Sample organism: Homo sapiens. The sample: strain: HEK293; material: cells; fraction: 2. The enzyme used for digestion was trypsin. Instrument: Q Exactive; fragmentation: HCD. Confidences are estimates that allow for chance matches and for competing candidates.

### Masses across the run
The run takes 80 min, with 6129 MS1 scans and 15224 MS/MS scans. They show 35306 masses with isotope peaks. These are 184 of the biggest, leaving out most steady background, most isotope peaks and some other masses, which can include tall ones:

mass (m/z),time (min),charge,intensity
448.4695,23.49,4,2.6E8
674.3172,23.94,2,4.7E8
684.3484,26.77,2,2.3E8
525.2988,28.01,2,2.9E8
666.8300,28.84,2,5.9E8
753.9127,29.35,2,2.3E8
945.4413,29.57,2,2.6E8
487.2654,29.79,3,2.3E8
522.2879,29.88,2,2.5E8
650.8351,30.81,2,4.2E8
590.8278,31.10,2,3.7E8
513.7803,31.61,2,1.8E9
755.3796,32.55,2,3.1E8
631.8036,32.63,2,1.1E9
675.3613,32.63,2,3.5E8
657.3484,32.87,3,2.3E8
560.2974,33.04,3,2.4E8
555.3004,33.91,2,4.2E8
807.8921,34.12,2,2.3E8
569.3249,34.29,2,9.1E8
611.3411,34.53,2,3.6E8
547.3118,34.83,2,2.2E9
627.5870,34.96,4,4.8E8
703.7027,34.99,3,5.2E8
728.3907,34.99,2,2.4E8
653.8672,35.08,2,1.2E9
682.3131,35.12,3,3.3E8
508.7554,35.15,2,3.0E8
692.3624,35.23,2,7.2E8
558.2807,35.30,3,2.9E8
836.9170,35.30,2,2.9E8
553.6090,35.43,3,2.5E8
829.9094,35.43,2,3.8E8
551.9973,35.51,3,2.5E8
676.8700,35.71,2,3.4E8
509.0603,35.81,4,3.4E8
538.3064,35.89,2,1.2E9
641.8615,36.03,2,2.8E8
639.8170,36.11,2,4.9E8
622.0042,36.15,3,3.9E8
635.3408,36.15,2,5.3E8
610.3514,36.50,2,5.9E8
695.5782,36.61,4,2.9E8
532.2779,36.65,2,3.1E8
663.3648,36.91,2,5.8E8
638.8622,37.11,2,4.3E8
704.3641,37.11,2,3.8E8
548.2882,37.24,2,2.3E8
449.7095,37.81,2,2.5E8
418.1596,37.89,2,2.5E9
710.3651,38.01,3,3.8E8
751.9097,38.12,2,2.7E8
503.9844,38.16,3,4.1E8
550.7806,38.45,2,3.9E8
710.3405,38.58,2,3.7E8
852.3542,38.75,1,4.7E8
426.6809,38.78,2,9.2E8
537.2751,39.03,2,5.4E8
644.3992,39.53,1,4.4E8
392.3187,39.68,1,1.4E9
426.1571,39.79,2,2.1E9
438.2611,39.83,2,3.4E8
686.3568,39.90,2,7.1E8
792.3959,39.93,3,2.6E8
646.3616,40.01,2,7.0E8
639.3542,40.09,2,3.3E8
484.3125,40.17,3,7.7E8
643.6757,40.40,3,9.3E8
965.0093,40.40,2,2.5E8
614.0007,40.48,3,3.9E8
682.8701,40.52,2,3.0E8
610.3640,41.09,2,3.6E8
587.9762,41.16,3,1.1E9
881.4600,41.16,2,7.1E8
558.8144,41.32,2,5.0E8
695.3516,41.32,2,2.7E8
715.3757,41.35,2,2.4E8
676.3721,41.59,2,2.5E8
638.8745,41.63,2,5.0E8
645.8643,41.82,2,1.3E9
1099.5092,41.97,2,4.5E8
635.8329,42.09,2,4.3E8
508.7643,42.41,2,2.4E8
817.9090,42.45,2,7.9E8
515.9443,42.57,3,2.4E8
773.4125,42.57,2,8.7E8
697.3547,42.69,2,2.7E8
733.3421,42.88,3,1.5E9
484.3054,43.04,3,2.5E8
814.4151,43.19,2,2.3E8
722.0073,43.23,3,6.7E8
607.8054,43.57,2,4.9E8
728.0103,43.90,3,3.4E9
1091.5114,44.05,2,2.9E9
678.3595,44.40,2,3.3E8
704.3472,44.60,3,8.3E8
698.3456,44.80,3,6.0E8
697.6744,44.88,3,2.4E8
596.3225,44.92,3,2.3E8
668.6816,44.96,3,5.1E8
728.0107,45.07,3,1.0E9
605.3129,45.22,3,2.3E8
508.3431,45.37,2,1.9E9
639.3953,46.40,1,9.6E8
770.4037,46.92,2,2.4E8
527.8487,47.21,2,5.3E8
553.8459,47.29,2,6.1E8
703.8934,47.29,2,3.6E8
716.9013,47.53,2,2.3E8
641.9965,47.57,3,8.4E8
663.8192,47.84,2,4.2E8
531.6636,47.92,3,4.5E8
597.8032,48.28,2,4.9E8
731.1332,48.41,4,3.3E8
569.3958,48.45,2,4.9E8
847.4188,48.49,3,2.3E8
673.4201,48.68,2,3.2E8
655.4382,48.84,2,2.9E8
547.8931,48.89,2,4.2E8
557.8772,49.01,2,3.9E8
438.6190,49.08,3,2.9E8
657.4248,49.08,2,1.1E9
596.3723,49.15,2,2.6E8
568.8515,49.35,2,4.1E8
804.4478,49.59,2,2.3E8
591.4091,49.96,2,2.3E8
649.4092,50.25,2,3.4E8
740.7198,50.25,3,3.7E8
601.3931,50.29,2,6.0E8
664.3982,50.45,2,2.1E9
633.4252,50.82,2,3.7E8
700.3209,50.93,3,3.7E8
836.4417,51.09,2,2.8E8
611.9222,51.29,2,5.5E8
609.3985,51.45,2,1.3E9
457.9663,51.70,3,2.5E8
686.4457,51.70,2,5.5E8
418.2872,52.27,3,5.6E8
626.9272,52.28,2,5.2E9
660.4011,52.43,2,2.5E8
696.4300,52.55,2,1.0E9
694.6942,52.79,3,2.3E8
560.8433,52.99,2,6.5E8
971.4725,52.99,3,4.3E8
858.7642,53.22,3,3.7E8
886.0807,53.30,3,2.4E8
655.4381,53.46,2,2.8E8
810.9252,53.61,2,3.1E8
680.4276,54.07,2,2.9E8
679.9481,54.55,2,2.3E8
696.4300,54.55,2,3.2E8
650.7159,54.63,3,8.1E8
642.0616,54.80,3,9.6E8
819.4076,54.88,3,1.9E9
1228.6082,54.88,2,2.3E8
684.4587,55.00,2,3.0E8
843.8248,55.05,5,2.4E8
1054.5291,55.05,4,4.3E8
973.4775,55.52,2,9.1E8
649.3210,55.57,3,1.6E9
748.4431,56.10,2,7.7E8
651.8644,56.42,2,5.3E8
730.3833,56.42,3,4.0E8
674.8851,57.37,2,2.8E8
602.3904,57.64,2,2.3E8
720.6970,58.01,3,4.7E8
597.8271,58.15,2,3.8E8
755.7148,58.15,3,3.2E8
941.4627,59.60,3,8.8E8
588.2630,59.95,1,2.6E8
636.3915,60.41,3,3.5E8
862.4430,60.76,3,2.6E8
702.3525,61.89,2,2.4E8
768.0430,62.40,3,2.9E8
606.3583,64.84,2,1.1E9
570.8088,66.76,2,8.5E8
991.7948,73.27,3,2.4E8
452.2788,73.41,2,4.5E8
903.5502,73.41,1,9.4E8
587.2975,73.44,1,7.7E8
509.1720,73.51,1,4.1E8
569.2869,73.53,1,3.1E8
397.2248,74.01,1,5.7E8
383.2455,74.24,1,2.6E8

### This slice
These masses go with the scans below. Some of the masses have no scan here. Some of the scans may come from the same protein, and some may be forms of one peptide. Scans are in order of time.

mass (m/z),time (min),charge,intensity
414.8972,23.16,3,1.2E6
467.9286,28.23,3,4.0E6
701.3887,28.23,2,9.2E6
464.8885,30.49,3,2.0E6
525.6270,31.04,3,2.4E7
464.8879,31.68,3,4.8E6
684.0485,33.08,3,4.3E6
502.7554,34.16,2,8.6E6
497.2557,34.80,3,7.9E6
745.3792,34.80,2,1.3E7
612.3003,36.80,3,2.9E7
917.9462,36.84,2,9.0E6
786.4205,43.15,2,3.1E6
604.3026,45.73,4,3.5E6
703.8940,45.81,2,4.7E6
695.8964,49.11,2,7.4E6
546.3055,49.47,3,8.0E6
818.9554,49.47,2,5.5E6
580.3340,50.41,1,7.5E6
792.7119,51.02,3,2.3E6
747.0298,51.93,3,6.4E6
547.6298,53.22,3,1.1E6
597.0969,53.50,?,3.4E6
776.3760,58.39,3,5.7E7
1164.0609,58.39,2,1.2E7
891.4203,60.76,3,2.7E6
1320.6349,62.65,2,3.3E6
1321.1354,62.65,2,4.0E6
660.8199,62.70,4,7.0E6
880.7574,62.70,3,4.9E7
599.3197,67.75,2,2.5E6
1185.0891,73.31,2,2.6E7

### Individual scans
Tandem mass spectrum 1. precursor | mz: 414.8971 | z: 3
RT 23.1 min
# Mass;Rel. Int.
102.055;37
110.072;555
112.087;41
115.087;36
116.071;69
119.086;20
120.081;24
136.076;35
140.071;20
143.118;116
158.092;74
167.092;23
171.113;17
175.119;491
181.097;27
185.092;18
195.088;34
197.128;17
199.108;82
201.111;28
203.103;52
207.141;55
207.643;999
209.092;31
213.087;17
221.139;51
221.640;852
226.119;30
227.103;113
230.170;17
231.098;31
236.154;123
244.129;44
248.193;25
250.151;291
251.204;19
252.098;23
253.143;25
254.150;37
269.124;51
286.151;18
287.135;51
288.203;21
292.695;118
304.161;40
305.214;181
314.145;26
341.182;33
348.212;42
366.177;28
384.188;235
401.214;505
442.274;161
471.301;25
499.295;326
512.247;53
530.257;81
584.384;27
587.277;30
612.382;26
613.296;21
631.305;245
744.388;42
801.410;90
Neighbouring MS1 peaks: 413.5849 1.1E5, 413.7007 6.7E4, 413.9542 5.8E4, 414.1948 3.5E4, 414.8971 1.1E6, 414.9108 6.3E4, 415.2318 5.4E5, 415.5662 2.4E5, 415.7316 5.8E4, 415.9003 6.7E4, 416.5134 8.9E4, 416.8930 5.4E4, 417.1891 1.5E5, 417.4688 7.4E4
What each peak is:
175.119 → y_1
304.161 → y_2
401.214 → y_3
201.111 → y_3^2+
530.257 → y_4
631.305 → y_5
744.388 → y_6
801.410 → y_7
442.274 → b_1
221.640 → b_1^2+
499.295 → b_2
250.151 → b_2^2+
612.382 → b_3
158.092 → y_1-NH3
286.151 → y_2-H2O
287.135 → y_2-NH3
384.188 → y_3-NH3
512.247 → y_4-H2O
613.296 → y_5-H2O
348.212 → b_4-H2O^2+
471.301 → a_2
584.384 → a_3
143.118 → int(GL-CO)
171.113 → int(GL)
199.108 → int(EP-CO)
203.103 → int(TE-CO)
209.092 → int(EP-H2O)
213.087 → int(TE-H2O)
227.103 → int(EP)
231.098 → int(TE)
102.055 → immonium E
110.072 → immonium H
112.087 → immonium R-NH3
305.214 → cleaved tag
Possible peptides:
1. (tmtpro)-HGLTEPER, probability 0.99
From: Brefeldin A-inhibited guanine nucleotide-exchange protein 2 (ARFGEF2, Q9Y6D5)

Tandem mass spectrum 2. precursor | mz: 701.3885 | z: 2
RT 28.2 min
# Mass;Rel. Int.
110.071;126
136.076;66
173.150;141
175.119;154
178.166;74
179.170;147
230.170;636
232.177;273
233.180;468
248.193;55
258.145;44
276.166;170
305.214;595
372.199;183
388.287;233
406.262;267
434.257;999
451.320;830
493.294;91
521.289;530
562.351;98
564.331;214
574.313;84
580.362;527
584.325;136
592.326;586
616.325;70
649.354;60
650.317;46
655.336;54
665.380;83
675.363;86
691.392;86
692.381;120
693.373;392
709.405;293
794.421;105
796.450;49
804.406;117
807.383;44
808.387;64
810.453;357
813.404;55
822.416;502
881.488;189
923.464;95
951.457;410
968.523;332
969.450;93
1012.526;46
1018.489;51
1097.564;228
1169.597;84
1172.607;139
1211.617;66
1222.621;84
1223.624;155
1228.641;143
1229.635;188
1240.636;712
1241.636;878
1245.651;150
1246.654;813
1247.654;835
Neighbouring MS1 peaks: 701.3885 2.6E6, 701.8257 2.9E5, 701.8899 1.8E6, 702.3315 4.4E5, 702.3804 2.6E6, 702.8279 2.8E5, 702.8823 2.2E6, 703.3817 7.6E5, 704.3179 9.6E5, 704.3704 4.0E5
What each peak is:
451.320 → y_1
580.362 → y_2
709.405 → y_3
810.453 → y_4
881.488 → y_5
968.523 → y_6
434.257 → b_1
521.289 → b_2
592.326 → b_3
693.373 → b_4
822.416 → b_5
951.457 → b_6
562.351 → y_2-H2O
691.392 → y_3-H2O
574.313 → b_3-H2O
675.363 → b_4-H2O
804.406 → b_5-H2O
406.262 → a_1
493.294 → a_2
564.331 → a_3
665.380 → a_4
794.421 → a_5
923.464 → a_6
692.381 → parent-H2O^2+
305.214 → cleaved tag
Possible peptides:
1. (tmtpro)-ESATEEK(tmtpro), probability 0.99
From: Dynactin subunit 2 (DCTN2, Q13561) (or a close relative)

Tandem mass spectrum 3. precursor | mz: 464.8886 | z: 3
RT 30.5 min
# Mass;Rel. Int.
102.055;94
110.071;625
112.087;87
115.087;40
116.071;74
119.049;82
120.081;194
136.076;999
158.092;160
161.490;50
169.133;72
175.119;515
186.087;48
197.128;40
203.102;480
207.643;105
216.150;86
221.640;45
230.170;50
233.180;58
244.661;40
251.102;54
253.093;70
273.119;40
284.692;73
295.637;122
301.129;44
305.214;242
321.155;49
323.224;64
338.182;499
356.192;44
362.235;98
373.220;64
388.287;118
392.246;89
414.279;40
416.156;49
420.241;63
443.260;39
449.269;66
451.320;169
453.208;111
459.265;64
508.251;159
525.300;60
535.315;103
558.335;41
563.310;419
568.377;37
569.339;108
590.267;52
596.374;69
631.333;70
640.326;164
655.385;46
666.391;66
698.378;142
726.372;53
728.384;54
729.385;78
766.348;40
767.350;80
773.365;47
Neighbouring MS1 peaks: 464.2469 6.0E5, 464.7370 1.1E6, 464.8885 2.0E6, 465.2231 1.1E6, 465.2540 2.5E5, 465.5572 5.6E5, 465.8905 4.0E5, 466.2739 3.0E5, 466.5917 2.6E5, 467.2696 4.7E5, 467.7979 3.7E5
What each peak is:
175.119 → y_1
338.182 → y_2
453.208 → y_3
590.267 → y_4
295.637 → y_4^2+
362.235 → b_1
525.300 → b_2
640.326 → b_3
158.092 → y_1-NH3
321.155 → y_2-NH3
253.093 → int(HD)
301.129 → int(YH)
416.156 → int(DYH)
110.071 → immonium H
112.087 → immonium R-NH3
136.076 → immonium Y
305.214 → cleaved tag
Possible peptides:
1. (tmtpro)-GYDYHDYR, probability 0.99
From: Heterogeneous nuclear ribonucleoprotein R (HNRNPR, O43390)

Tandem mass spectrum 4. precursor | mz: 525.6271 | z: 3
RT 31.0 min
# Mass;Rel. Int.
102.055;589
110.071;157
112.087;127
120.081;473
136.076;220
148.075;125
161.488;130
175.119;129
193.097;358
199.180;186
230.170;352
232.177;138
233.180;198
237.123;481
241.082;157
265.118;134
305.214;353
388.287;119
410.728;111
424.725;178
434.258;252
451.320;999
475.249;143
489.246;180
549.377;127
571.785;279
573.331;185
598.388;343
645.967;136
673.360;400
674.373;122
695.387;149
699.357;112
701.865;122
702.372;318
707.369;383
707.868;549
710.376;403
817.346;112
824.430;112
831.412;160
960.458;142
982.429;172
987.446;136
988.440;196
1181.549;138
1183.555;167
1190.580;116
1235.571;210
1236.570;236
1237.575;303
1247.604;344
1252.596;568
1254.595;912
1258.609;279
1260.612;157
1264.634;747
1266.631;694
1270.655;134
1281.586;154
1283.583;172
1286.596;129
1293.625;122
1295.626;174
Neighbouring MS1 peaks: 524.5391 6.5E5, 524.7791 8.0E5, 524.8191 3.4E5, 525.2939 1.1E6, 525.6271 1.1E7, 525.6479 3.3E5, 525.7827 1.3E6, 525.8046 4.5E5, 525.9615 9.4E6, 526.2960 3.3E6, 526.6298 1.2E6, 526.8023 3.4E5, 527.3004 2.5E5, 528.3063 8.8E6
What each peak is:
451.320 → y_1
598.388 → y_2
434.258 → b_1
424.725 → b_4^2+
489.246 → b_5^2+
573.331 → b_2-NH3
702.372 → b_3-NH3
831.412 → b_4-NH3
960.458 → b_5-NH3
102.055 → immonium E
112.087 → immonium R-NH3
120.081 → immonium F
305.214 → cleaved tag
Possible peptides:
1. (tmtpro)-EREEEFK(tmtpro), probability 0.95
From: Bcl-2-associated transcription factor 1 (BCLAF1, Q9NYF8)

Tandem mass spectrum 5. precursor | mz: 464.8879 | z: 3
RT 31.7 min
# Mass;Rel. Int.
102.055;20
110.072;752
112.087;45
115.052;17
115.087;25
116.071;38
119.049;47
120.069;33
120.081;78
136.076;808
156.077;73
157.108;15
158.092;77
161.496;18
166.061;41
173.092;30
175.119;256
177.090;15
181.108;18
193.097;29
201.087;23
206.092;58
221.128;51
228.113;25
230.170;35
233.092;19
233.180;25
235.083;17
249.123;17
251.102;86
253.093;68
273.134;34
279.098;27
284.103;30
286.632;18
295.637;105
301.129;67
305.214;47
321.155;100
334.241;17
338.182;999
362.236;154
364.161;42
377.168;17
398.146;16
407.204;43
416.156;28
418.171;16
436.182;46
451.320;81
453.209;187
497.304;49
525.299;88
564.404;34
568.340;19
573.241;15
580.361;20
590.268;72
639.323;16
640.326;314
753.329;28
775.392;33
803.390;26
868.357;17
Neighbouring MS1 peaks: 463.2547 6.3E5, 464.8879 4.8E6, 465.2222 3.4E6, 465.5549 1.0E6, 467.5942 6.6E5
Same precursor as scan 3. The peaks in common include scan 3's b_1, b_2, b_3, y_1, y_2, y_3, y_4 and y_4^2+.
What each peak is:
175.119 → y_1
338.182 → y_2
453.209 → y_3
590.268 → y_4
295.637 → y_4^2+
753.329 → y_5
377.168 → y_5^2+
868.357 → y_6
362.236 → b_1
525.299 → b_2
640.326 → b_3
803.390 → b_4
157.108 → y_1-H2O
158.092 → y_1-NH3
321.155 → y_2-NH3
436.182 → y_3-NH3
573.241 → y_4-NH3
286.632 → y_4-H2O^2+
334.241 → a_1
497.304 → a_2
775.392 → a_4
251.102 → int(YD-CO)
253.093 → int(HD)
273.134 → int(YH-CO)
279.098 → int(YD)
301.129 → int(YH)
416.156 → int(DYH)
110.072 → immonium H
112.087 → immonium R-NH3
136.076 → immonium Y
305.214 → cleaved tag
Possible peptides:
1. (tmtpro)-GYDYHDYR, probability 0.99
From: Heterogeneous nuclear ribonucleoprotein R (HNRNPR, O43390)

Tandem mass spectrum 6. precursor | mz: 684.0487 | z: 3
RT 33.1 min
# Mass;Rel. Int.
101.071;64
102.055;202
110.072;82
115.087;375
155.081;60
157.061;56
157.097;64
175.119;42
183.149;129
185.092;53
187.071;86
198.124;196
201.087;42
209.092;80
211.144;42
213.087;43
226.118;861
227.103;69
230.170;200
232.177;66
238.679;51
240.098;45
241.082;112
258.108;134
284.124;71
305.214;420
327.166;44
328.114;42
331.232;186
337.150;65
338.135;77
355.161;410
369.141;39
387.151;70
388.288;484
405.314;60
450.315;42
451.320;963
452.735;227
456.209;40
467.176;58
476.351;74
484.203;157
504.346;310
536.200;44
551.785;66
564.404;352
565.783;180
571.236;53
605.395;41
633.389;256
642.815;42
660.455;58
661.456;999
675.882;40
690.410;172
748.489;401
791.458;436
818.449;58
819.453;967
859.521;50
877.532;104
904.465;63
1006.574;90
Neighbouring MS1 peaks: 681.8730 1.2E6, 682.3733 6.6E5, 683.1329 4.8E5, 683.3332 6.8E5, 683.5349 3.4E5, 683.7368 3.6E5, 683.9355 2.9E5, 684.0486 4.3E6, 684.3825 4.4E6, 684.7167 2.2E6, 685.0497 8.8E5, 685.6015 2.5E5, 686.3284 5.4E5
What each peak is:
451.320 → y_1
564.404 → y_2
661.456 → y_3
331.232 → y_3^2+
748.489 → y_4
877.532 → y_5
1006.574 → y_6
504.346 → b_2
633.389 → b_3
690.410 → b_4
819.453 → b_5
859.521 → y_5-H2O
405.314 → a_1
476.351 → a_2
605.395 → a_3
791.458 → a_5
157.097 → int(SP-CO)
183.149 → int(PL-CO)
185.092 → int(SP)
187.071 → int(EG)
198.124 → int(PQ-CO)
201.087 → int(AE)
209.092 → int(EP-H2O)
211.144 → int(PL)
226.118 → int(PQ)
227.103 → int(EP)
240.098 → int(QE-H2O)
258.108 → int(QE)
284.124 → int(GEP)
337.150 → int(EPQ-H2O)
355.161 → int(EPQ)
369.141 → int(QEE-H2O)
387.151 → int(QEE)
484.203 → int(EPQE)
571.236 → int(PQEES)
101.071 → immonium Q
102.055 → immonium E
305.214 → cleaved tag
Possible peptides:
1. K(tmtpro)AEGEPQEESPLK(tmtpro), probability 0.99
From: Bcl-2-associated transcription factor 1 (BCLAF1, Q9NYF8)

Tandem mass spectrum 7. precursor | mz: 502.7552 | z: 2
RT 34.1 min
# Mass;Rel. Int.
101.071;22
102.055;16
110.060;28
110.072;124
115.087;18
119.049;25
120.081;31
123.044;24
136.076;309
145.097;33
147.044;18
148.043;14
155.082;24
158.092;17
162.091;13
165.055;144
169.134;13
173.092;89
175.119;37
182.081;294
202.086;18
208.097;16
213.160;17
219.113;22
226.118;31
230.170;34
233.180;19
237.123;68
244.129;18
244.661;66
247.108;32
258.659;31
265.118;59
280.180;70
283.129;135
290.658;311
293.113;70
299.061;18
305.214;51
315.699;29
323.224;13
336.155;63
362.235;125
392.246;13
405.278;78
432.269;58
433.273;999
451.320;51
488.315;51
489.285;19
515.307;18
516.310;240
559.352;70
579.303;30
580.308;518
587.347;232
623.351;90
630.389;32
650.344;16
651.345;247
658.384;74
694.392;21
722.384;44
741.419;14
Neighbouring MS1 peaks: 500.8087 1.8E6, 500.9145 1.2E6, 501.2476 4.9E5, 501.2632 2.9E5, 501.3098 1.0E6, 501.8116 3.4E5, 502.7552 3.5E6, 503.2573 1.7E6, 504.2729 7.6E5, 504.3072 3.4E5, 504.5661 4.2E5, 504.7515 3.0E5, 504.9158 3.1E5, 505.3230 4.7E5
What each peak is:
182.081 → y_1
283.129 → y_2
362.235 → b_1
433.273 → b_2
580.308 → b_3
651.345 → b_4
722.384 → b_5
265.118 → y_2-H2O
336.155 → y_3-H2O
516.310 → b_3-CH4SO
587.347 → b_4-CH4SO
658.384 → b_5-CH4SO
405.278 → a_2
623.351 → a_4
694.392 → a_5
145.097 → int(AT-CO)
155.082 → int(AT-H2O)
173.092 → int(AT)
226.118 → int(AAT-H2O)
244.129 → int(AAT)
136.076 → immonium Y
305.214 → cleaved tag
Possible peptides:
1. (tmtpro)-GAM(ox)AATY, probability 0.99
From: Ribosomal protein S6 kinase alpha-3 (RPS6KA3, P51812) (or a close relative)

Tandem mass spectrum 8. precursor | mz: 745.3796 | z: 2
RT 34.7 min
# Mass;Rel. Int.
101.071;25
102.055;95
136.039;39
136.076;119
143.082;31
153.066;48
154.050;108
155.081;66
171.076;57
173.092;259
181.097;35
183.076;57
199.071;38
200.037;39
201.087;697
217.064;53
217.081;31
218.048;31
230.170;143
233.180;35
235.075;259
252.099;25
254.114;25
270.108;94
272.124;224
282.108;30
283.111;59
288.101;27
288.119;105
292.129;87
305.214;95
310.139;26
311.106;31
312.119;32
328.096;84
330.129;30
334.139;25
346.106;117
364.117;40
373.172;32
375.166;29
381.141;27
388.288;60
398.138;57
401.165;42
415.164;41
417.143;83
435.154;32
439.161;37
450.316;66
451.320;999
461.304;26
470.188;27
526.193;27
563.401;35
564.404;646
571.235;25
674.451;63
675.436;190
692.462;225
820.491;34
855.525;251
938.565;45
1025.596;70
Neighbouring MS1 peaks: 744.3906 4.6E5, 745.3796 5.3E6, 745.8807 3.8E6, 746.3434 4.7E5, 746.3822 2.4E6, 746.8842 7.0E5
What each peak is:
451.320 → y_1
564.404 → y_2
692.462 → y_3
855.525 → y_4
201.087 → b_2
272.124 → b_3
401.165 → b_4
674.451 → y_3-H2O
675.436 → y_3-NH3
938.565 → y_5-CH4SO
1025.596 → y_6-CH4SO
183.076 → b_2-H2O
254.114 → b_3-H2O
470.188 → b_5-H2O
571.235 → b_6-CH4SO
173.092 → a_2
373.172 → a_4
199.071 → int(ES-H2O)
217.064 → int(SM(ox)-H2O)
217.081 → int(ES)
235.075 → int(SM(ox))
270.108 → int(AES-H2O)
283.111 → int(M(ox)Y-CO)
288.119 → int(AES)
292.129 → int(YQ)
311.106 → int(M(ox)Y)
312.119 → int(EAE-H2O)
330.129 → int(EAE)
346.106 → int(ESM(ox)-H2O)
364.117 → int(ESM(ox))
398.138 → int(SM(ox)Y)
435.154 → int(AESM(ox))
439.161 → int(M(ox)YQ)
526.193 → int(SM(ox)YQ)
101.071 → immonium Q
102.055 → immonium E
136.076 → immonium Y
305.214 → cleaved tag
Possible peptides:
1. AEAESM(ox)YQIK(tmtpro), probability 0.99
From: Keratin, type II cytoskeletal 8 (KRT8, P05787) (or a close relative)

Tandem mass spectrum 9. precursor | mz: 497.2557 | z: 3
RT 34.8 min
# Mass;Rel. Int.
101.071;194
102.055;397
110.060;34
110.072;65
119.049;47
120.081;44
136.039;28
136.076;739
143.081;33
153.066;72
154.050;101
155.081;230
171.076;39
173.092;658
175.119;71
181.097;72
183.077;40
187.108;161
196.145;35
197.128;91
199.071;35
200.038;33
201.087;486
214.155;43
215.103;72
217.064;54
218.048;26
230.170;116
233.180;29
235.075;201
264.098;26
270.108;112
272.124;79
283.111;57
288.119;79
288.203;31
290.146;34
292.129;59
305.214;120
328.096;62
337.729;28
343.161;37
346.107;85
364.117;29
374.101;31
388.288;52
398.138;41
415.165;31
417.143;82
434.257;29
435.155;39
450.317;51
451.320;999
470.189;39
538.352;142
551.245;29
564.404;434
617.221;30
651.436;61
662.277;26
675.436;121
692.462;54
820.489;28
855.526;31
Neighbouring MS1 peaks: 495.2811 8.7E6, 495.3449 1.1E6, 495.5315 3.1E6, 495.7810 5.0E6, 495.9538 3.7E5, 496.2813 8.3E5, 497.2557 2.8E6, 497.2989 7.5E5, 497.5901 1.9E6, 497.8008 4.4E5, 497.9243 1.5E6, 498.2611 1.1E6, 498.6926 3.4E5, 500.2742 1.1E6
Same neutral mass as scan 8, in a different charge state and at about the same time. Recurring here: that scan's b_2, b_3, y_1, y_2, y_3 and y_4.
What each peak is:
451.320 → y_1
564.404 → y_2
692.462 → y_3
855.526 → y_4
201.087 → b_2
272.124 → b_3
675.436 → y_3-NH3
183.077 → b_2-H2O
470.189 → b_5-H2O
617.221 → b_6-H2O
173.092 → a_2
217.064 → int(SM(ox)-H2O)
235.075 → int(SM(ox))
270.108 → int(AES-H2O)
288.119 → int(AES)
292.129 → int(YQ)
346.107 → int(ESM(ox)-H2O)
364.117 → int(ESM(ox))
398.138 → int(SM(ox)Y)
435.155 → int(AESM(ox))
101.071 → immonium Q
102.055 → immonium E
136.076 → immonium Y
305.214 → cleaved tag
Possible peptides:
1. AEAESM(ox)YQIK(tmtpro), probability 0.99
From: Keratin, type II cytoskeletal 8 (KRT8, P05787) (or a close relative)

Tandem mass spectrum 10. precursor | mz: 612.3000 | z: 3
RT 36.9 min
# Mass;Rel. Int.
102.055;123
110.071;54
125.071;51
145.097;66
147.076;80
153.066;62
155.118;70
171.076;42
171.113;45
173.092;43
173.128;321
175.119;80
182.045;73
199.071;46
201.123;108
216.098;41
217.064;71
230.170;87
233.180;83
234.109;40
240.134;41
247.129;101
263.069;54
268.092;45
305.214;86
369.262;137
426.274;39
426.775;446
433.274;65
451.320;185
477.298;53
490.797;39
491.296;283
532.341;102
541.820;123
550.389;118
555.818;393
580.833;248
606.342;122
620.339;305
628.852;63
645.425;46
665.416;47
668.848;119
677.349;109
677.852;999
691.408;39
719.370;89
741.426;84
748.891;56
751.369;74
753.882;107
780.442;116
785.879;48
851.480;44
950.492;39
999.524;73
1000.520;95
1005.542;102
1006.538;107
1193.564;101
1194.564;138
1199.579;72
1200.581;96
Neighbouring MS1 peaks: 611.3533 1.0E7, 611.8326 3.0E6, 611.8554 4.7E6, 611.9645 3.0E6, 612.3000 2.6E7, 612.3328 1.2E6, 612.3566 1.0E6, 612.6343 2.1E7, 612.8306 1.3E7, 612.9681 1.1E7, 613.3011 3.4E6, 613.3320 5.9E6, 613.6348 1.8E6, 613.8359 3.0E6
What each peak is:
247.129 → y_2
369.262 → b_1^2+
426.775 → b_2^2+
491.296 → b_3^2+
555.818 → b_4^2+
620.339 → b_5^2+
677.852 → b_6^2+
751.369 → b_7^2+
668.848 → b_6-H2O^2+
785.879 → b_8-H2O^2+
102.055 → immonium E
305.214 → cleaved tag
Possible peptides:
1. (tmtpro)-K(tmtpro)DEEEDM(ox)SLD, probability 0.99
From: Proteasomal ubiquitin receptor ADRM1 (ADRM1, Q16186)

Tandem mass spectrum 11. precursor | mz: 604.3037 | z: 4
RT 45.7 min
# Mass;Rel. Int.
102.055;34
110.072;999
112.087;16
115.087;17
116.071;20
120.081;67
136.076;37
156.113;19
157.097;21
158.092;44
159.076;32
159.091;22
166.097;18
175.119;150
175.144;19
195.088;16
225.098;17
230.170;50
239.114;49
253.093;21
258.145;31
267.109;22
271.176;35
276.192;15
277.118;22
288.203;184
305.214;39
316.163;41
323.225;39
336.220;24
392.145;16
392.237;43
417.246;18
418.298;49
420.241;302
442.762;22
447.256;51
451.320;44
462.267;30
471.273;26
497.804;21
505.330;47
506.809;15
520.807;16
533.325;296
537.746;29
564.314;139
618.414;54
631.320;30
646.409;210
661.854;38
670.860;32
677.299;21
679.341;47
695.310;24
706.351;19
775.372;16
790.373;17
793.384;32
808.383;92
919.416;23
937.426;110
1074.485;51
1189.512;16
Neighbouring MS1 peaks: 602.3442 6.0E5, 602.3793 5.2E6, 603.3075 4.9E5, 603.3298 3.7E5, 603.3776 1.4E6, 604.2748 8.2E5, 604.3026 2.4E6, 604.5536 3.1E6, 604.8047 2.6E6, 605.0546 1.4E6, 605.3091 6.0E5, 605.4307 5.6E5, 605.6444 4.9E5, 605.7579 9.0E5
What each peak is:
175.119 → y_1
288.203 → y_2
417.246 → y_3
564.314 → y_4
679.341 → y_5
808.383 → y_6
937.426 → y_7
1074.485 → y_8
537.746 → y_8^2+
1189.512 → y_9
420.241 → b_1
533.325 → b_2
646.409 → b_3
392.237 → b_4^2+
442.762 → b_5^2+
471.273 → b_6^2+
520.807 → b_7^2+
670.860 → b_10^2+
158.092 → y_1-NH3
271.176 → y_2-NH3
790.373 → y_6-H2O
919.416 → y_7-H2O
462.267 → b_6-H2O^2+
661.854 → b_10-H2O^2+
505.330 → a_2
618.414 → a_3
157.097 → int(GV)
159.076 → int(TG)
225.098 → int(DH-CO)
239.114 → int(HT)
253.093 → int(DH)
258.145 → int(TGV)
267.109 → int(HE)
277.118 → int(FE)
392.145 → int(EDF)
102.055 → immonium E
110.072 → immonium H
112.087 → immonium R-NH3
120.081 → immonium F
305.214 → cleaved tag
Possible peptides:
1. (tmtpro)-DLIHTGVANDHEEDFELR, probability 0.99
From: Transportin-3 (TNPO3, Q9Y5L0)

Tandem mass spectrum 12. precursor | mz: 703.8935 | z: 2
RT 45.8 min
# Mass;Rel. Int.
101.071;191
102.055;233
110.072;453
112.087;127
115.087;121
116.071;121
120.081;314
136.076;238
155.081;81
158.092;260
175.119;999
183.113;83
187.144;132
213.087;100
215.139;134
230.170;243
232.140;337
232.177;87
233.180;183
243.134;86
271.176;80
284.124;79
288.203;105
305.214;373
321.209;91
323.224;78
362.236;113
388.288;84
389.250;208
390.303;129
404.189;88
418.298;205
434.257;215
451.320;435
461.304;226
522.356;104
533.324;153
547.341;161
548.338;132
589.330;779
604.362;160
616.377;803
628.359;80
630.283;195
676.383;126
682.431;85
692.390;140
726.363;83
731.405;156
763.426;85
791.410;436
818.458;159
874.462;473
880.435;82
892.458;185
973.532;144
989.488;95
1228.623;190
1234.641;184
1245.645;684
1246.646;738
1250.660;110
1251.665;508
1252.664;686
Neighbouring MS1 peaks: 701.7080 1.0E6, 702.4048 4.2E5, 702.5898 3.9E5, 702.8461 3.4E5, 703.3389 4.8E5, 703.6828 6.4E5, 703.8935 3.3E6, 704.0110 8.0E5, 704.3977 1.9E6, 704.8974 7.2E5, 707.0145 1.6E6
What each peak is:
175.119 → y_1
616.377 → y_5
731.405 → y_6
973.532 → y_8
434.257 → b_1
547.341 → b_2
676.383 → b_3
791.410 → b_4
892.458 → b_5
158.092 → y_1-NH3
101.071 → immonium Q
102.055 → immonium E
112.087 → immonium R-NH3
305.214 → cleaved tag
Possible peptides:
1. (tmtpro)-ELEDTLQVR, probability 0.99
From: RB1-inducible coiled-coil protein 1 (RB1CC1, Q8TDY2)

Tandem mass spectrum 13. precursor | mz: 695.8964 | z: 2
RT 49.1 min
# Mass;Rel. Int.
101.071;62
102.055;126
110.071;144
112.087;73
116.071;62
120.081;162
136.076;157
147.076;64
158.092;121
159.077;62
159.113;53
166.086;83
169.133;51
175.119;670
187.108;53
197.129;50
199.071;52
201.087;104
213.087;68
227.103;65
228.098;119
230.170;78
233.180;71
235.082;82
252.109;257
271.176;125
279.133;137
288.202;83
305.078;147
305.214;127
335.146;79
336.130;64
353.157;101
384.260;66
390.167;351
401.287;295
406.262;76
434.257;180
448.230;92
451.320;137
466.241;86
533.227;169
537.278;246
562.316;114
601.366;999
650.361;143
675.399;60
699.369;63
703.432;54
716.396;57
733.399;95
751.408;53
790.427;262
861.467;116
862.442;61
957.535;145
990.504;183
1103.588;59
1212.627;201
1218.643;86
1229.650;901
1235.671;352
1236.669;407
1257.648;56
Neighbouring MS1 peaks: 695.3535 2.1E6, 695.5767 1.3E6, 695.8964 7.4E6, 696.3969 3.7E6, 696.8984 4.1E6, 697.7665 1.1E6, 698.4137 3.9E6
What each peak is:
175.119 → y_1
288.202 → y_2
401.287 → y_3
601.366 → y_5
716.396 → y_6
957.535 → y_8
434.257 → b_1
562.316 → b_2
675.399 → b_3
790.427 → b_4
861.467 → b_5
990.504 → b_6
1103.588 → b_7
158.092 → y_1-NH3
271.176 → y_2-NH3
384.260 → y_3-NH3
699.369 → y_6-NH3
406.262 → a_1
101.071 → immonium Q
102.055 → immonium E
112.087 → immonium R-NH3
305.214 → cleaved tag
Possible peptides:
1. (tmtpro)-EQLDAELLR, probability 0.99
From: DNA-directed RNA polymerase I subunit RPA43 (POLR1F, Q3B726)

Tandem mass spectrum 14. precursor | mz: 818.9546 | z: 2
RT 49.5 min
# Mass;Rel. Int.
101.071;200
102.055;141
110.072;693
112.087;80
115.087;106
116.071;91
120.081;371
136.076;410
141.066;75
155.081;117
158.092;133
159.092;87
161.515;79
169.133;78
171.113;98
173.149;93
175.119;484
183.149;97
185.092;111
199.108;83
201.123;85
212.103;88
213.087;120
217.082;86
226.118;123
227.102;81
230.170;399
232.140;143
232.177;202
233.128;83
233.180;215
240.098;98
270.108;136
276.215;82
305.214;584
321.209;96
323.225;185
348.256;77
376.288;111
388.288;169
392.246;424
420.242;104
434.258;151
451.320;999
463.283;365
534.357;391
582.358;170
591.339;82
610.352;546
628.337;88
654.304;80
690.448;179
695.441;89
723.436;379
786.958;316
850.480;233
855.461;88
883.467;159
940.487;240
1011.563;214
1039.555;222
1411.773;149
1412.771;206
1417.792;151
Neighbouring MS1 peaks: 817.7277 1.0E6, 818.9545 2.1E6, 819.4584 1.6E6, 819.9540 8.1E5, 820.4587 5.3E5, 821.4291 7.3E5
What each peak is:
451.320 → y_1
392.246 → b_1
463.283 → b_2
610.352 → b_3
723.436 → b_4
883.467 → b_5
940.487 → b_6
1039.555 → b_7
534.357 → y_2-CH4SO
690.448 → y_4-CH4SO
850.480 → y_5-CH4SO
582.358 → a_3
695.441 → a_4
1011.563 → a_7
786.958 → parent-CH4SO^2+
120.081 → immonium F
305.214 → cleaved tag
Possible peptides:
1. (tmtpro)-SAFLC(cam)GVM(ox)K(tmtpro), probability 0.99
From: Heterogeneous nuclear ribonucleoprotein R (HNRNPR, O43390) (or a close relative)

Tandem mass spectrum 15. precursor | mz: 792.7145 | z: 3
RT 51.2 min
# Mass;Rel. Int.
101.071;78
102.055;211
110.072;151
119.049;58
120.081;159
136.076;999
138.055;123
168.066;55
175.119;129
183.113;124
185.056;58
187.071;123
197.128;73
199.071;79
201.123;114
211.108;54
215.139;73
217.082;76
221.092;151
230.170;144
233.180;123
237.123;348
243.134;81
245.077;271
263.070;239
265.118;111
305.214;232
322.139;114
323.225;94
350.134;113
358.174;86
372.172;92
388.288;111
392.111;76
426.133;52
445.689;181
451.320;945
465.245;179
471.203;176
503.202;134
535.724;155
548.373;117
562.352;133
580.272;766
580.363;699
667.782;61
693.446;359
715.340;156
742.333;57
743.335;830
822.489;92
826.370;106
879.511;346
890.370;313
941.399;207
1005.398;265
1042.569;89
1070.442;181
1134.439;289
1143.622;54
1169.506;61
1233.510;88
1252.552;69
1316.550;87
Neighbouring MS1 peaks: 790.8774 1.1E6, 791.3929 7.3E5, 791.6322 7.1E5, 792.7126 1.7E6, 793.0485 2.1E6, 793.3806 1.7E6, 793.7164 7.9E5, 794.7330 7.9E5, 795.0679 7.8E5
What each peak is:
451.320 → y_1
580.363 → y_2
693.446 → y_3
822.489 → y_4
879.511 → y_5
1042.569 → y_6
1143.622 → y_7
465.245 → b_1
580.272 → b_2
743.335 → b_3
890.370 → b_4
1005.398 → b_5
1134.439 → b_6
1233.510 → b_7
562.352 → y_2-H2O
826.370 → b_4-CH4SO
941.399 → b_5-CH4SO
1070.442 → b_6-CH4SO
1169.506 → b_7-CH4SO
1316.550 → b_8-H2O
715.340 → a_3
183.113 → int(VT-H2O)
187.071 → int(GE)
201.123 → int(VT)
215.139 → int(EL-CO)
217.082 → int(DE-CO)
221.092 → int(YG)
237.123 → int(TY-CO)
243.134 → int(EL)
245.077 → int(DE)
263.070 → int(M(ox)D)
265.118 → int(TY)
322.139 → int(TYG)
350.134 → int(YGE)
392.111 → int(M(ox)DE)
426.133 → int(DYM(ox))
102.055 → immonium E
136.076 → immonium Y
305.214 → cleaved tag
Possible peptides:
1. (tmtpro)-C(cam)DYM(ox)DEVTYGELEK(tmtpro), probability 0.99
From: Heterogeneous nuclear ribonucleoprotein U-like protein 2 (HNRNPUL2, Q1KMD3)

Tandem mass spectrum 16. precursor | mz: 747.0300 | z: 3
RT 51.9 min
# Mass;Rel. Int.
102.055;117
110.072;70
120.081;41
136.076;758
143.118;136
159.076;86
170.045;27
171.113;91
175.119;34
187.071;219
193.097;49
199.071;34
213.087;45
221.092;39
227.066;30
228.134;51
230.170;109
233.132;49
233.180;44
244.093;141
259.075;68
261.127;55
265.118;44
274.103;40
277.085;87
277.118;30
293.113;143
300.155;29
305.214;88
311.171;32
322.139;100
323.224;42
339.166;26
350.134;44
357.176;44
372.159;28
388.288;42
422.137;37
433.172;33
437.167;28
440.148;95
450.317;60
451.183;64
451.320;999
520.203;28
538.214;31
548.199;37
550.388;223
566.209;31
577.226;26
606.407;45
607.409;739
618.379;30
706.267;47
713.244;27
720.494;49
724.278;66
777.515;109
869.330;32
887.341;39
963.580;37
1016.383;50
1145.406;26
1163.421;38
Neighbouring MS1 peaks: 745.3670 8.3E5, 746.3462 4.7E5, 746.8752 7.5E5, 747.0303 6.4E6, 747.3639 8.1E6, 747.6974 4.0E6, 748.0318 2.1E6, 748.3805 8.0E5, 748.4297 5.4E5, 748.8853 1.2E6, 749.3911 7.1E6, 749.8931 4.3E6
What each peak is:
451.320 → y_1
550.388 → y_2
607.409 → y_3
720.494 → y_4
777.515 → y_5
963.580 → y_7
159.076 → b_2
322.139 → b_3
451.183 → b_4
538.214 → b_5
724.278 → b_7
887.341 → b_8
1016.383 → b_9
1163.421 → b_10
433.172 → b_4-H2O
520.203 → b_5-H2O
577.226 → b_6-H2O
706.267 → b_7-H2O
869.330 → b_8-H2O
1145.406 → b_10-H2O
143.118 → int(LG-CO)
171.113 → int(LG)
187.071 → int(GE)
193.097 → int(GY-CO)
221.092 → int(GY)
228.134 → int(GLG)
233.132 → int(M(ox)L-CO)
244.093 → int(GEG)
259.075 → int(EM(ox)-H2O)
261.127 → int(M(ox)L)
265.118 → int(YE-CO)
274.103 → int(ESG)
277.085 → int(EM(ox))
293.113 → int(YE)
300.155 → int(LGE)
350.134 → int(GYE)
357.176 → int(LGEG)
422.137 → int(YEM(ox)-H2O)
437.167 → int(GYES)
440.148 → int(YEM(ox))
102.055 → immonium E
136.076 → immonium Y
305.214 → cleaved tag
Possible peptides:
1. TGYESGEYEM(ox)LGEGLGVK(tmtpro), probability 0.99
From: Dynactin subunit 2 (DCTN2, Q13561)

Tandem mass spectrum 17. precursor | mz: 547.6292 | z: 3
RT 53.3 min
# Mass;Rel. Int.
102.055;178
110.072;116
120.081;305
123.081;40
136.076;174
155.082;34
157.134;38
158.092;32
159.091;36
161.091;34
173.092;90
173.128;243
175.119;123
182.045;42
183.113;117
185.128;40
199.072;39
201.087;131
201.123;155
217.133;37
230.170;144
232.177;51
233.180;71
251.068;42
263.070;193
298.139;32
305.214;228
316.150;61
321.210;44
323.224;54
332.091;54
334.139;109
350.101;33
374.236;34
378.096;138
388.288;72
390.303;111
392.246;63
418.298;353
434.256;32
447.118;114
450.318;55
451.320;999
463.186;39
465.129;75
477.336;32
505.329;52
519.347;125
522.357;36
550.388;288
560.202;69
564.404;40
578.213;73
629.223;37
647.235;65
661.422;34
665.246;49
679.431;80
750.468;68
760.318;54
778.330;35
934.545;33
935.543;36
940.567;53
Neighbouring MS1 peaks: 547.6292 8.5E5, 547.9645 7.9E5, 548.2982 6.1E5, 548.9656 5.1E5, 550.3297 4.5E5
What each peak is:
451.320 → y_1
550.388 → y_2
679.431 → y_3
750.468 → y_4
201.123 → b_2
316.150 → b_3
463.186 → b_4
578.213 → b_5
665.246 → b_6
778.330 → b_7
661.422 → y_3-H2O
183.113 → b_2-H2O
298.139 → b_3-H2O
560.202 → b_5-H2O
647.235 → b_6-H2O
760.318 → b_7-H2O
173.128 → a_2
332.091 → int(M(ox)DS-H2O)
350.101 → int(M(ox)DS)
378.096 → int(DM(ox)D)
465.129 → int(DM(ox)DS)
102.055 → immonium E
305.214 → cleaved tag
Possible peptides:
1. SLDM(ox)DSIIAEVK(tmtpro), probability 0.99
From: Keratin, type II cytoskeletal 8 (KRT8, P05787) (or a close relative)

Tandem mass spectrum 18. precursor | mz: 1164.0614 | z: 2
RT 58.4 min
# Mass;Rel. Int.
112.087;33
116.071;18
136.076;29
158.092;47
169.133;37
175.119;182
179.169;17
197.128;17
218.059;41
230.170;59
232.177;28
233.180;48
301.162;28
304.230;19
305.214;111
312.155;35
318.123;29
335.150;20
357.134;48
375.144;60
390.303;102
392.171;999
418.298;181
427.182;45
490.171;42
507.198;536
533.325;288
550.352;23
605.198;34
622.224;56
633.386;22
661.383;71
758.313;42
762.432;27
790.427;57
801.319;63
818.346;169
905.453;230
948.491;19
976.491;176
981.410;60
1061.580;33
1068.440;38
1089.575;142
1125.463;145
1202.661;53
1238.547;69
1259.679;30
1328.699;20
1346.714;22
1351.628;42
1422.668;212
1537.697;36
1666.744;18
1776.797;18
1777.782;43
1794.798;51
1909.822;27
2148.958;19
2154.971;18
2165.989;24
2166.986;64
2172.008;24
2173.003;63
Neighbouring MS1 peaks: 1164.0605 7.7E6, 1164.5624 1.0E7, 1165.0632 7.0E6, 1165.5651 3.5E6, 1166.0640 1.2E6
What each peak is:
175.119 → y_1
335.150 → y_2
392.171 → y_3
507.198 → y_4
622.224 → y_5
818.346 → y_7
981.410 → y_8
1068.440 → y_9
1125.463 → y_10
1238.547 → y_11
1351.628 → y_12
1422.668 → y_13
1537.697 → y_14
1666.744 → y_15
1794.798 → y_16
1909.822 → y_17
418.298 → b_1
533.325 → b_2
661.383 → b_3
790.427 → b_4
905.453 → b_5
976.491 → b_6
1089.575 → b_7
1202.661 → b_8
1259.679 → b_9
1346.714 → b_10
158.092 → y_1-NH3
318.123 → y_2-NH3
375.144 → y_3-NH3
490.171 → y_4-NH3
605.198 → y_5-NH3
801.319 → y_7-NH3
1776.797 → y_16-H2O
1777.782 → y_16-NH3
1328.699 → b_10-H2O
390.303 → a_1
633.386 → a_3
762.432 → a_4
948.491 → a_6
1061.580 → a_7
169.133 → int(PV-CO)
197.128 → int(PV)
218.059 → int(GC(cam))
312.155 → int(PVD)
427.182 → int(PVDD)
112.087 → immonium R-NH3
136.076 → immonium Y
305.214 → cleaved tag
Possible peptides:
1. (tmtpro)-LDQEDALLGSYPVDDGC(cam)R, probability 0.99
From: Tubulin-folding cofactor B (TBCB, Q99426)

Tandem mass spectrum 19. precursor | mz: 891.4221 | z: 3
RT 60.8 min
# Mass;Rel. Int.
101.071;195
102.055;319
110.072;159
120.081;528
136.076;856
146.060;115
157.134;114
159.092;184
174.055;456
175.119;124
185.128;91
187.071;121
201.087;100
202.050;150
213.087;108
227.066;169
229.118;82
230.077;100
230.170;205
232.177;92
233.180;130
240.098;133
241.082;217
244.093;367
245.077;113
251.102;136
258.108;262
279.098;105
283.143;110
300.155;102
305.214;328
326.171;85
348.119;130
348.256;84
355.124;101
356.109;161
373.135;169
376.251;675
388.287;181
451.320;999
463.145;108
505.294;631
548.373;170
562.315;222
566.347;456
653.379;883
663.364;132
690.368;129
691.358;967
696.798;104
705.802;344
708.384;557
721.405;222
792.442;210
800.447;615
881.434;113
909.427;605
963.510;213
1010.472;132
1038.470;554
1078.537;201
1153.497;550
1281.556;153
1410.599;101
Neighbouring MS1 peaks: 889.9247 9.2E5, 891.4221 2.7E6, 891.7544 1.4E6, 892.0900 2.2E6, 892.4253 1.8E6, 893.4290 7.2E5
What each peak is:
451.320 → y_1
566.347 → y_2
653.379 → y_3
800.447 → y_4
963.510 → y_5
1078.537 → y_6
376.251 → b_1
505.294 → b_2
562.315 → b_3
691.358 → b_4
909.427 → b_5
1038.470 → b_6
1153.497 → b_7
1281.556 → b_8
1410.599 → b_9
348.256 → a_1
663.364 → a_4
881.434 → a_5
1010.472 → a_6
157.134 → int(AL-CO)
185.128 → int(AL)
187.071 → int(EG)
201.087 → int(EA)
227.066 → int(ED-H2O)
229.118 → int(LD)
240.098 → int(QE-H2O)
244.093 → int(DQ)
245.077 → int(ED)
251.102 → int(DY-CO)
258.108 → int(QE)
279.098 → int(DY)
300.155 → int(ALD)
348.119 → int(EW(diox))
355.124 → int(EDQ-H2O)
373.135 → int(EDQ)
463.145 → int(W(diox)ED)
101.071 → immonium Q
102.055 → immonium E
120.081 → immonium F
136.076 → immonium Y
159.092 → immonium W
305.214 → cleaved tag
Possible peptides:
1. (tmtpro)-AEGEW(diox)EDQEALDYFSDK(tmtpro), probability 0.90
From: Bcl-2-associated transcription factor 1 (BCLAF1, Q9NYF8)

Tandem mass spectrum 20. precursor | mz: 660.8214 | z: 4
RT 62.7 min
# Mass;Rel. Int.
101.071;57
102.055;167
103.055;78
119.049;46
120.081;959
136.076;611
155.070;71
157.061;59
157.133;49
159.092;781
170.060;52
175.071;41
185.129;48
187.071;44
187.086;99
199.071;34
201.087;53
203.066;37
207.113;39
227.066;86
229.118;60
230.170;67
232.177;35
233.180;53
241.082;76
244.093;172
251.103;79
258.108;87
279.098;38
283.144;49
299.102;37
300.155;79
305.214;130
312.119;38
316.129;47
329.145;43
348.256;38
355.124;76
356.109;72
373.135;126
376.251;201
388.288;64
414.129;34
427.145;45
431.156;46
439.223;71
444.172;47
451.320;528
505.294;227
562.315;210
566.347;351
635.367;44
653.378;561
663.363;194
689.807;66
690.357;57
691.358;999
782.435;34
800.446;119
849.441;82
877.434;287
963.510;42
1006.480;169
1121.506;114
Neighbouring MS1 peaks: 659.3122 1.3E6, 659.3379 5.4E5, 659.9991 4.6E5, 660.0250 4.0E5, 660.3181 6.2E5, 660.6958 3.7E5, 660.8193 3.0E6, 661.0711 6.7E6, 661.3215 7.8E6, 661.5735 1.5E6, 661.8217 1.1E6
Relative to scan 19, this peptide measures about 31.99 Da lighter. The peaks in common include scan 19's b_2, b_3, b_4, y_1, y_2, y_3, y_4 and y_5. Shifted by that mass: scan 19's b_5 to 877.434, b_6 to 1006.480, b_7 to 1121.506.
What each peak is:
451.320 → y_1
566.347 → y_2
653.378 → y_3
800.446 → y_4
963.510 → y_5
376.251 → b_1
505.294 → b_2
562.315 → b_3
691.358 → b_4
877.434 → b_5
1006.480 → b_6
1121.506 → b_7
635.367 → y_3-H2O
782.435 → y_4-H2O
348.256 → a_1
663.363 → a_4
849.441 → a_5
157.133 → int(AL-CO)
175.071 → int(SD-CO)
185.129 → int(AL)
187.071 → int(EG)
201.087 → int(EA)
203.066 → int(SD)
229.118 → int(LD)
244.093 → int(DQ)
251.103 → int(DY-CO)
258.108 → int(QE)
279.098 → int(DY)
300.155 → int(ALD)
316.129 → int(EW)
329.145 → int(QEA)
355.124 → int(EDQ-H2O)
373.135 → int(EDQ)
431.156 → int(WED)
444.172 → int(DQEA)
101.071 → immonium Q
102.055 → immonium E
120.081 → immonium F
136.076 → immonium Y
159.092 → immonium W
305.214 → cleaved tag
Possible peptides:
1. (tmtpro)-AEGEWEDQEALDYFSDK(tmtpro), probability 0.99
From: Bcl-2-associated transcription factor 1 (BCLAF1, Q9NYF8)

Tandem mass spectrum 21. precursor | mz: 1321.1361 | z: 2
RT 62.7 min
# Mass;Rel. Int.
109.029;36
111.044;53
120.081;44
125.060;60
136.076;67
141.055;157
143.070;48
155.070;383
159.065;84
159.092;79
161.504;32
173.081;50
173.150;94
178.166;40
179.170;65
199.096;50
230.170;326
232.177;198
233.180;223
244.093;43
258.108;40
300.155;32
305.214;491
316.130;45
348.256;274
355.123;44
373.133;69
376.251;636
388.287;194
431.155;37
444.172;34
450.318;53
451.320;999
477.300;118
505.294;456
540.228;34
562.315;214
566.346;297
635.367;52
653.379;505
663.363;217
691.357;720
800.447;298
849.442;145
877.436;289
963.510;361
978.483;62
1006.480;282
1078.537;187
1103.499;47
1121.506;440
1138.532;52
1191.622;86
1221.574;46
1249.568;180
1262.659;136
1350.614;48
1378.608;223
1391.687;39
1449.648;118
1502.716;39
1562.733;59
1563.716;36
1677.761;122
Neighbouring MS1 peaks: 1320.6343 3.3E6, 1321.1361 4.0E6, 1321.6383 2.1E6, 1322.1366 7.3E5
What each peak is:
451.320 → y_1
566.346 → y_2
653.379 → y_3
800.447 → y_4
963.510 → y_5
1078.537 → y_6
1191.622 → y_7
1262.659 → y_8
376.251 → b_1
505.294 → b_2
562.315 → b_3
691.357 → b_4
877.436 → b_5
1006.480 → b_6
1121.506 → b_7
1249.568 → b_8
1378.608 → b_9
1449.648 → b_10
1562.733 → b_11
1677.761 → b_12
635.367 → y_3-H2O
1103.499 → b_7-H2O
348.256 → a_1
477.300 → a_2
663.363 → a_4
849.442 → a_5
978.483 → a_6
1221.574 → a_8
1350.614 → a_9
244.093 → int(DQ)
258.108 → int(QE)
300.155 → int(ALD)
316.130 → int(EW)
355.123 → int(EDQ-H2O)
373.133 → int(EDQ)
431.155 → int(WED)
444.172 → int(DQEA)
120.081 → immonium F
136.076 → immonium Y
159.092 → immonium W
305.214 → cleaved tag
Possible peptides:
1. (tmtpro)-AEGEWEDQEALDYFSDK(tmtpro) picked at isotope +1, probability 0.99
From: Bcl-2-associated transcription factor 1 (BCLAF1, Q9NYF8)

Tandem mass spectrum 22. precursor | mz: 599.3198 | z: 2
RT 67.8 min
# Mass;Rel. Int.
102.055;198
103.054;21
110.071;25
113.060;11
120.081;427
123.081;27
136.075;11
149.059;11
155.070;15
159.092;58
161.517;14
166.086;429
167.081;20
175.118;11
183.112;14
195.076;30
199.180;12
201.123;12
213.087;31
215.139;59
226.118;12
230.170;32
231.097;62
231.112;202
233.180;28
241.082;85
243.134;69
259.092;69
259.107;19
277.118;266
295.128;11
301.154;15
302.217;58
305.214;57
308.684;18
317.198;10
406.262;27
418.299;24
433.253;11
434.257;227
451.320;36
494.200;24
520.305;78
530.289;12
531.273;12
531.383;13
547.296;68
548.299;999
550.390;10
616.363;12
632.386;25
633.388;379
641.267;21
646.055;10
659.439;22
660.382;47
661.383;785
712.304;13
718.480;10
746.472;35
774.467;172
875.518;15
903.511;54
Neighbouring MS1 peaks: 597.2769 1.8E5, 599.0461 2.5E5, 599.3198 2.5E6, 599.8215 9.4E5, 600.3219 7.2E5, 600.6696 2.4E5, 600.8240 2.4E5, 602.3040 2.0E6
What each peak is:
166.086 → y_1
295.128 → y_2
434.257 → b_1
548.299 → b_2
661.383 → b_3
774.467 → b_4
903.511 → b_5
277.118 → y_2-H2O
530.289 → b_2-H2O
531.273 → b_2-NH3
406.262 → a_1
520.305 → a_2
633.388 → a_3
746.472 → a_4
875.518 → a_5
215.139 → int(LE-CO)
231.097 → int(EE-CO)
241.082 → int(EE-H2O)
243.134 → int(LE)
259.092 → int(EE)
102.055 → immonium E
120.081 → immonium F
305.214 → cleaved tag
Possible peptides:
1. (tmtpro)-ENILEEF, probability 0.98
From: Heterogeneous nuclear ribonucleoprotein R (HNRNPR, O43390)

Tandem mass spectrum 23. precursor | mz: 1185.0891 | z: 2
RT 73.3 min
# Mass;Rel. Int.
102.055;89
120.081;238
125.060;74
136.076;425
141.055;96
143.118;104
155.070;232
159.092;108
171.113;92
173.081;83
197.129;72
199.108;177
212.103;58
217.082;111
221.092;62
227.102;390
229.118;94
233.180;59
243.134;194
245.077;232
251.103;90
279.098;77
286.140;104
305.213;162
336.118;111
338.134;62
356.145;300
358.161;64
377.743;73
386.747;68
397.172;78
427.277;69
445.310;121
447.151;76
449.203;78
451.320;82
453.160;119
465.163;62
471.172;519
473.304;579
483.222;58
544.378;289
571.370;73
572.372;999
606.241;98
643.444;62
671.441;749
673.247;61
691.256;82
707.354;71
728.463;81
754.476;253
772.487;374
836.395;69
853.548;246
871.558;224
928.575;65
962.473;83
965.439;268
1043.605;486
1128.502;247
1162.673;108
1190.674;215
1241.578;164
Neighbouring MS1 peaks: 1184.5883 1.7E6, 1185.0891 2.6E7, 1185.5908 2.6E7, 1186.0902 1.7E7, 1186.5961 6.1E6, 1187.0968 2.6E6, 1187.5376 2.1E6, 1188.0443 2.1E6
What each peak is:
473.304 → b_2
572.372 → b_3
671.441 → b_4
772.487 → b_5
871.558 → b_6
928.575 → b_7
1043.605 → b_8
1190.674 → b_9
243.134 → y_2-H2O
358.161 → y_3-H2O
754.476 → b_5-H2O
853.548 → b_6-H2O
445.310 → a_2
544.378 → a_3
643.444 → a_4
1162.673 → a_9
143.118 → int(AV-CO)
171.113 → int(AV)
199.108 → int(PE-CO)
217.082 → int(ED-CO)
221.092 → int(YG)
227.102 → int(PE)
229.118 → int(LD)
245.077 → int(ED)
251.103 → int(DY-CO)
279.098 → int(DY)
286.140 → int(GLD)
336.118 → int(DYG)
338.134 → int(PEE-H2O)
356.145 → int(PEE)
449.203 → int(DYGL)
465.163 → int(EDYG)
471.172 → int(PEED)
691.256 → int(PEEDYG)
102.055 → immonium E
120.081 → immonium F
136.076 → immonium Y
305.213 → cleaved tag
Possible peptides:
1. (tmtpro)-PAVVTVGDFPEEDYGLDEI, probability 0.90
From: Tubulin-folding cofactor B (TBCB, Q99426)

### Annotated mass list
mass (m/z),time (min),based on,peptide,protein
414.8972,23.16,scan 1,(tmtpro)-HGLTEPER,ARFGEF2
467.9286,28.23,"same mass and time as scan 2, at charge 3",(tmtpro)-ESATEEK(tmtpro),DCTN2 (or a close relative)
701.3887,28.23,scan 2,(tmtpro)-ESATEEK(tmtpro),DCTN2 (or a close relative)
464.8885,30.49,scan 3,(tmtpro)-GYDYHDYR,HNRNPR
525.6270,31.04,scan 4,(tmtpro)-EREEEFK(tmtpro),BCLAF1
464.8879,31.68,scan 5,(tmtpro)-GYDYHDYR,HNRNPR
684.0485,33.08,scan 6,K(tmtpro)AEGEPQEESPLK(tmtpro),BCLAF1
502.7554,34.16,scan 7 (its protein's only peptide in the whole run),(tmtpro)-GAM(ox)AATY,RPS6KA3 (or a close relative) (rests on one peptide)
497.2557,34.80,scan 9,AEAESM(ox)YQIK(tmtpro),KRT8 (or a close relative)
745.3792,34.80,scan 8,AEAESM(ox)YQIK(tmtpro),KRT8 (or a close relative)
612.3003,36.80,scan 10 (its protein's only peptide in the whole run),(tmtpro)-K(tmtpro)DEEEDM(ox)SLD,ADRM1 (rests on one peptide)
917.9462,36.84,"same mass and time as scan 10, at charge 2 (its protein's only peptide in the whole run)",(tmtpro)-K(tmtpro)DEEEDM(ox)SLD,ADRM1 (rests on one peptide)
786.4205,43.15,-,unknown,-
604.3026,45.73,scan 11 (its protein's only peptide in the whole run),(tmtpro)-DLIHTGVANDHEEDFELR,TNPO3 (rests on one peptide)
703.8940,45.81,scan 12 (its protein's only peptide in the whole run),(tmtpro)-ELEDTLQVR,RB1CC1 (rests on one peptide)
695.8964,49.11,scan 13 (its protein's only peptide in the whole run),(tmtpro)-EQLDAELLR,POLR1F (rests on one peptide)
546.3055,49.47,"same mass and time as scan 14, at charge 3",(tmtpro)-SAFLC(cam)GVM(ox)K(tmtpro),HNRNPR (or a close relative)
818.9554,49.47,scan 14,(tmtpro)-SAFLC(cam)GVM(ox)K(tmtpro),HNRNPR (or a close relative)
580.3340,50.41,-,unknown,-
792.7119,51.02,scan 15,(tmtpro)-C(cam)DYM(ox)DEVTYGELEK(tmtpro),HNRNPUL2
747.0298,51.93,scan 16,TGYESGEYEM(ox)LGEGLGVK(tmtpro),DCTN2
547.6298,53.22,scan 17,SLDM(ox)DSIIAEVK(tmtpro),KRT8 (or a close relative)
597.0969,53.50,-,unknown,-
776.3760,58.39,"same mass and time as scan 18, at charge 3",(tmtpro)-LDQEDALLGSYPVDDGC(cam)R,TBCB
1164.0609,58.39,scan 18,(tmtpro)-LDQEDALLGSYPVDDGC(cam)R,TBCB
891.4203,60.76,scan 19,(tmtpro)-AEGEW(diox)EDQEALDYFSDK(tmtpro),BCLAF1
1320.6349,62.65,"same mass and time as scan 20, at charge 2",(tmtpro)-AEGEWEDQEALDYFSDK(tmtpro),BCLAF1
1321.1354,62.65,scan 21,(tmtpro)-AEGEWEDQEALDYFSDK(tmtpro) picked at isotope +1,BCLAF1
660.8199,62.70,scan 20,(tmtpro)-AEGEWEDQEALDYFSDK(tmtpro),BCLAF1
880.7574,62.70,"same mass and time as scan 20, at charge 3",(tmtpro)-AEGEWEDQEALDYFSDK(tmtpro),BCLAF1
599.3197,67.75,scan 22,(tmtpro)-ENILEEF,HNRNPR
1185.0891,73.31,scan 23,(tmtpro)-PAVVTVGDFPEEDYGLDEI,TBCB

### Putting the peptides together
- Scans 2 and 16: 2 peptides of Dynactin subunit 2 (DCTN2, Q13561). These scans cover residues 79-96 and 126-132 of its 401 residues. 1 of the peptides could also come from a close relative.
- Scans 3, 5, 14 and 22: 3 peptides of Heterogeneous nuclear ribonucleoprotein R (HNRNPR, O43390). These scans cover residues 95-103, 260-266 and 476-483 of its 633 residues. 1 of the peptides could also come from a close relative.
- Scans 4, 6, 19, 20 and 21: 3 peptides of Bcl-2-associated transcription factor 1 (BCLAF1, Q9NYF8). These scans cover residues 168-180, 371-387 and 772-778 of its 920 residues.
- Scans 8, 9 and 17: 2 peptides of Keratin, type II cytoskeletal 8 (KRT8, P05787). These scans cover residues 253-264 and 276-285 of its 483 residues.
- Scans 18 and 23: 2 peptides of Tubulin-folding cofactor B (TBCB, Q99426). These scans cover residues 67-84 and 226-244 of its 244 residues.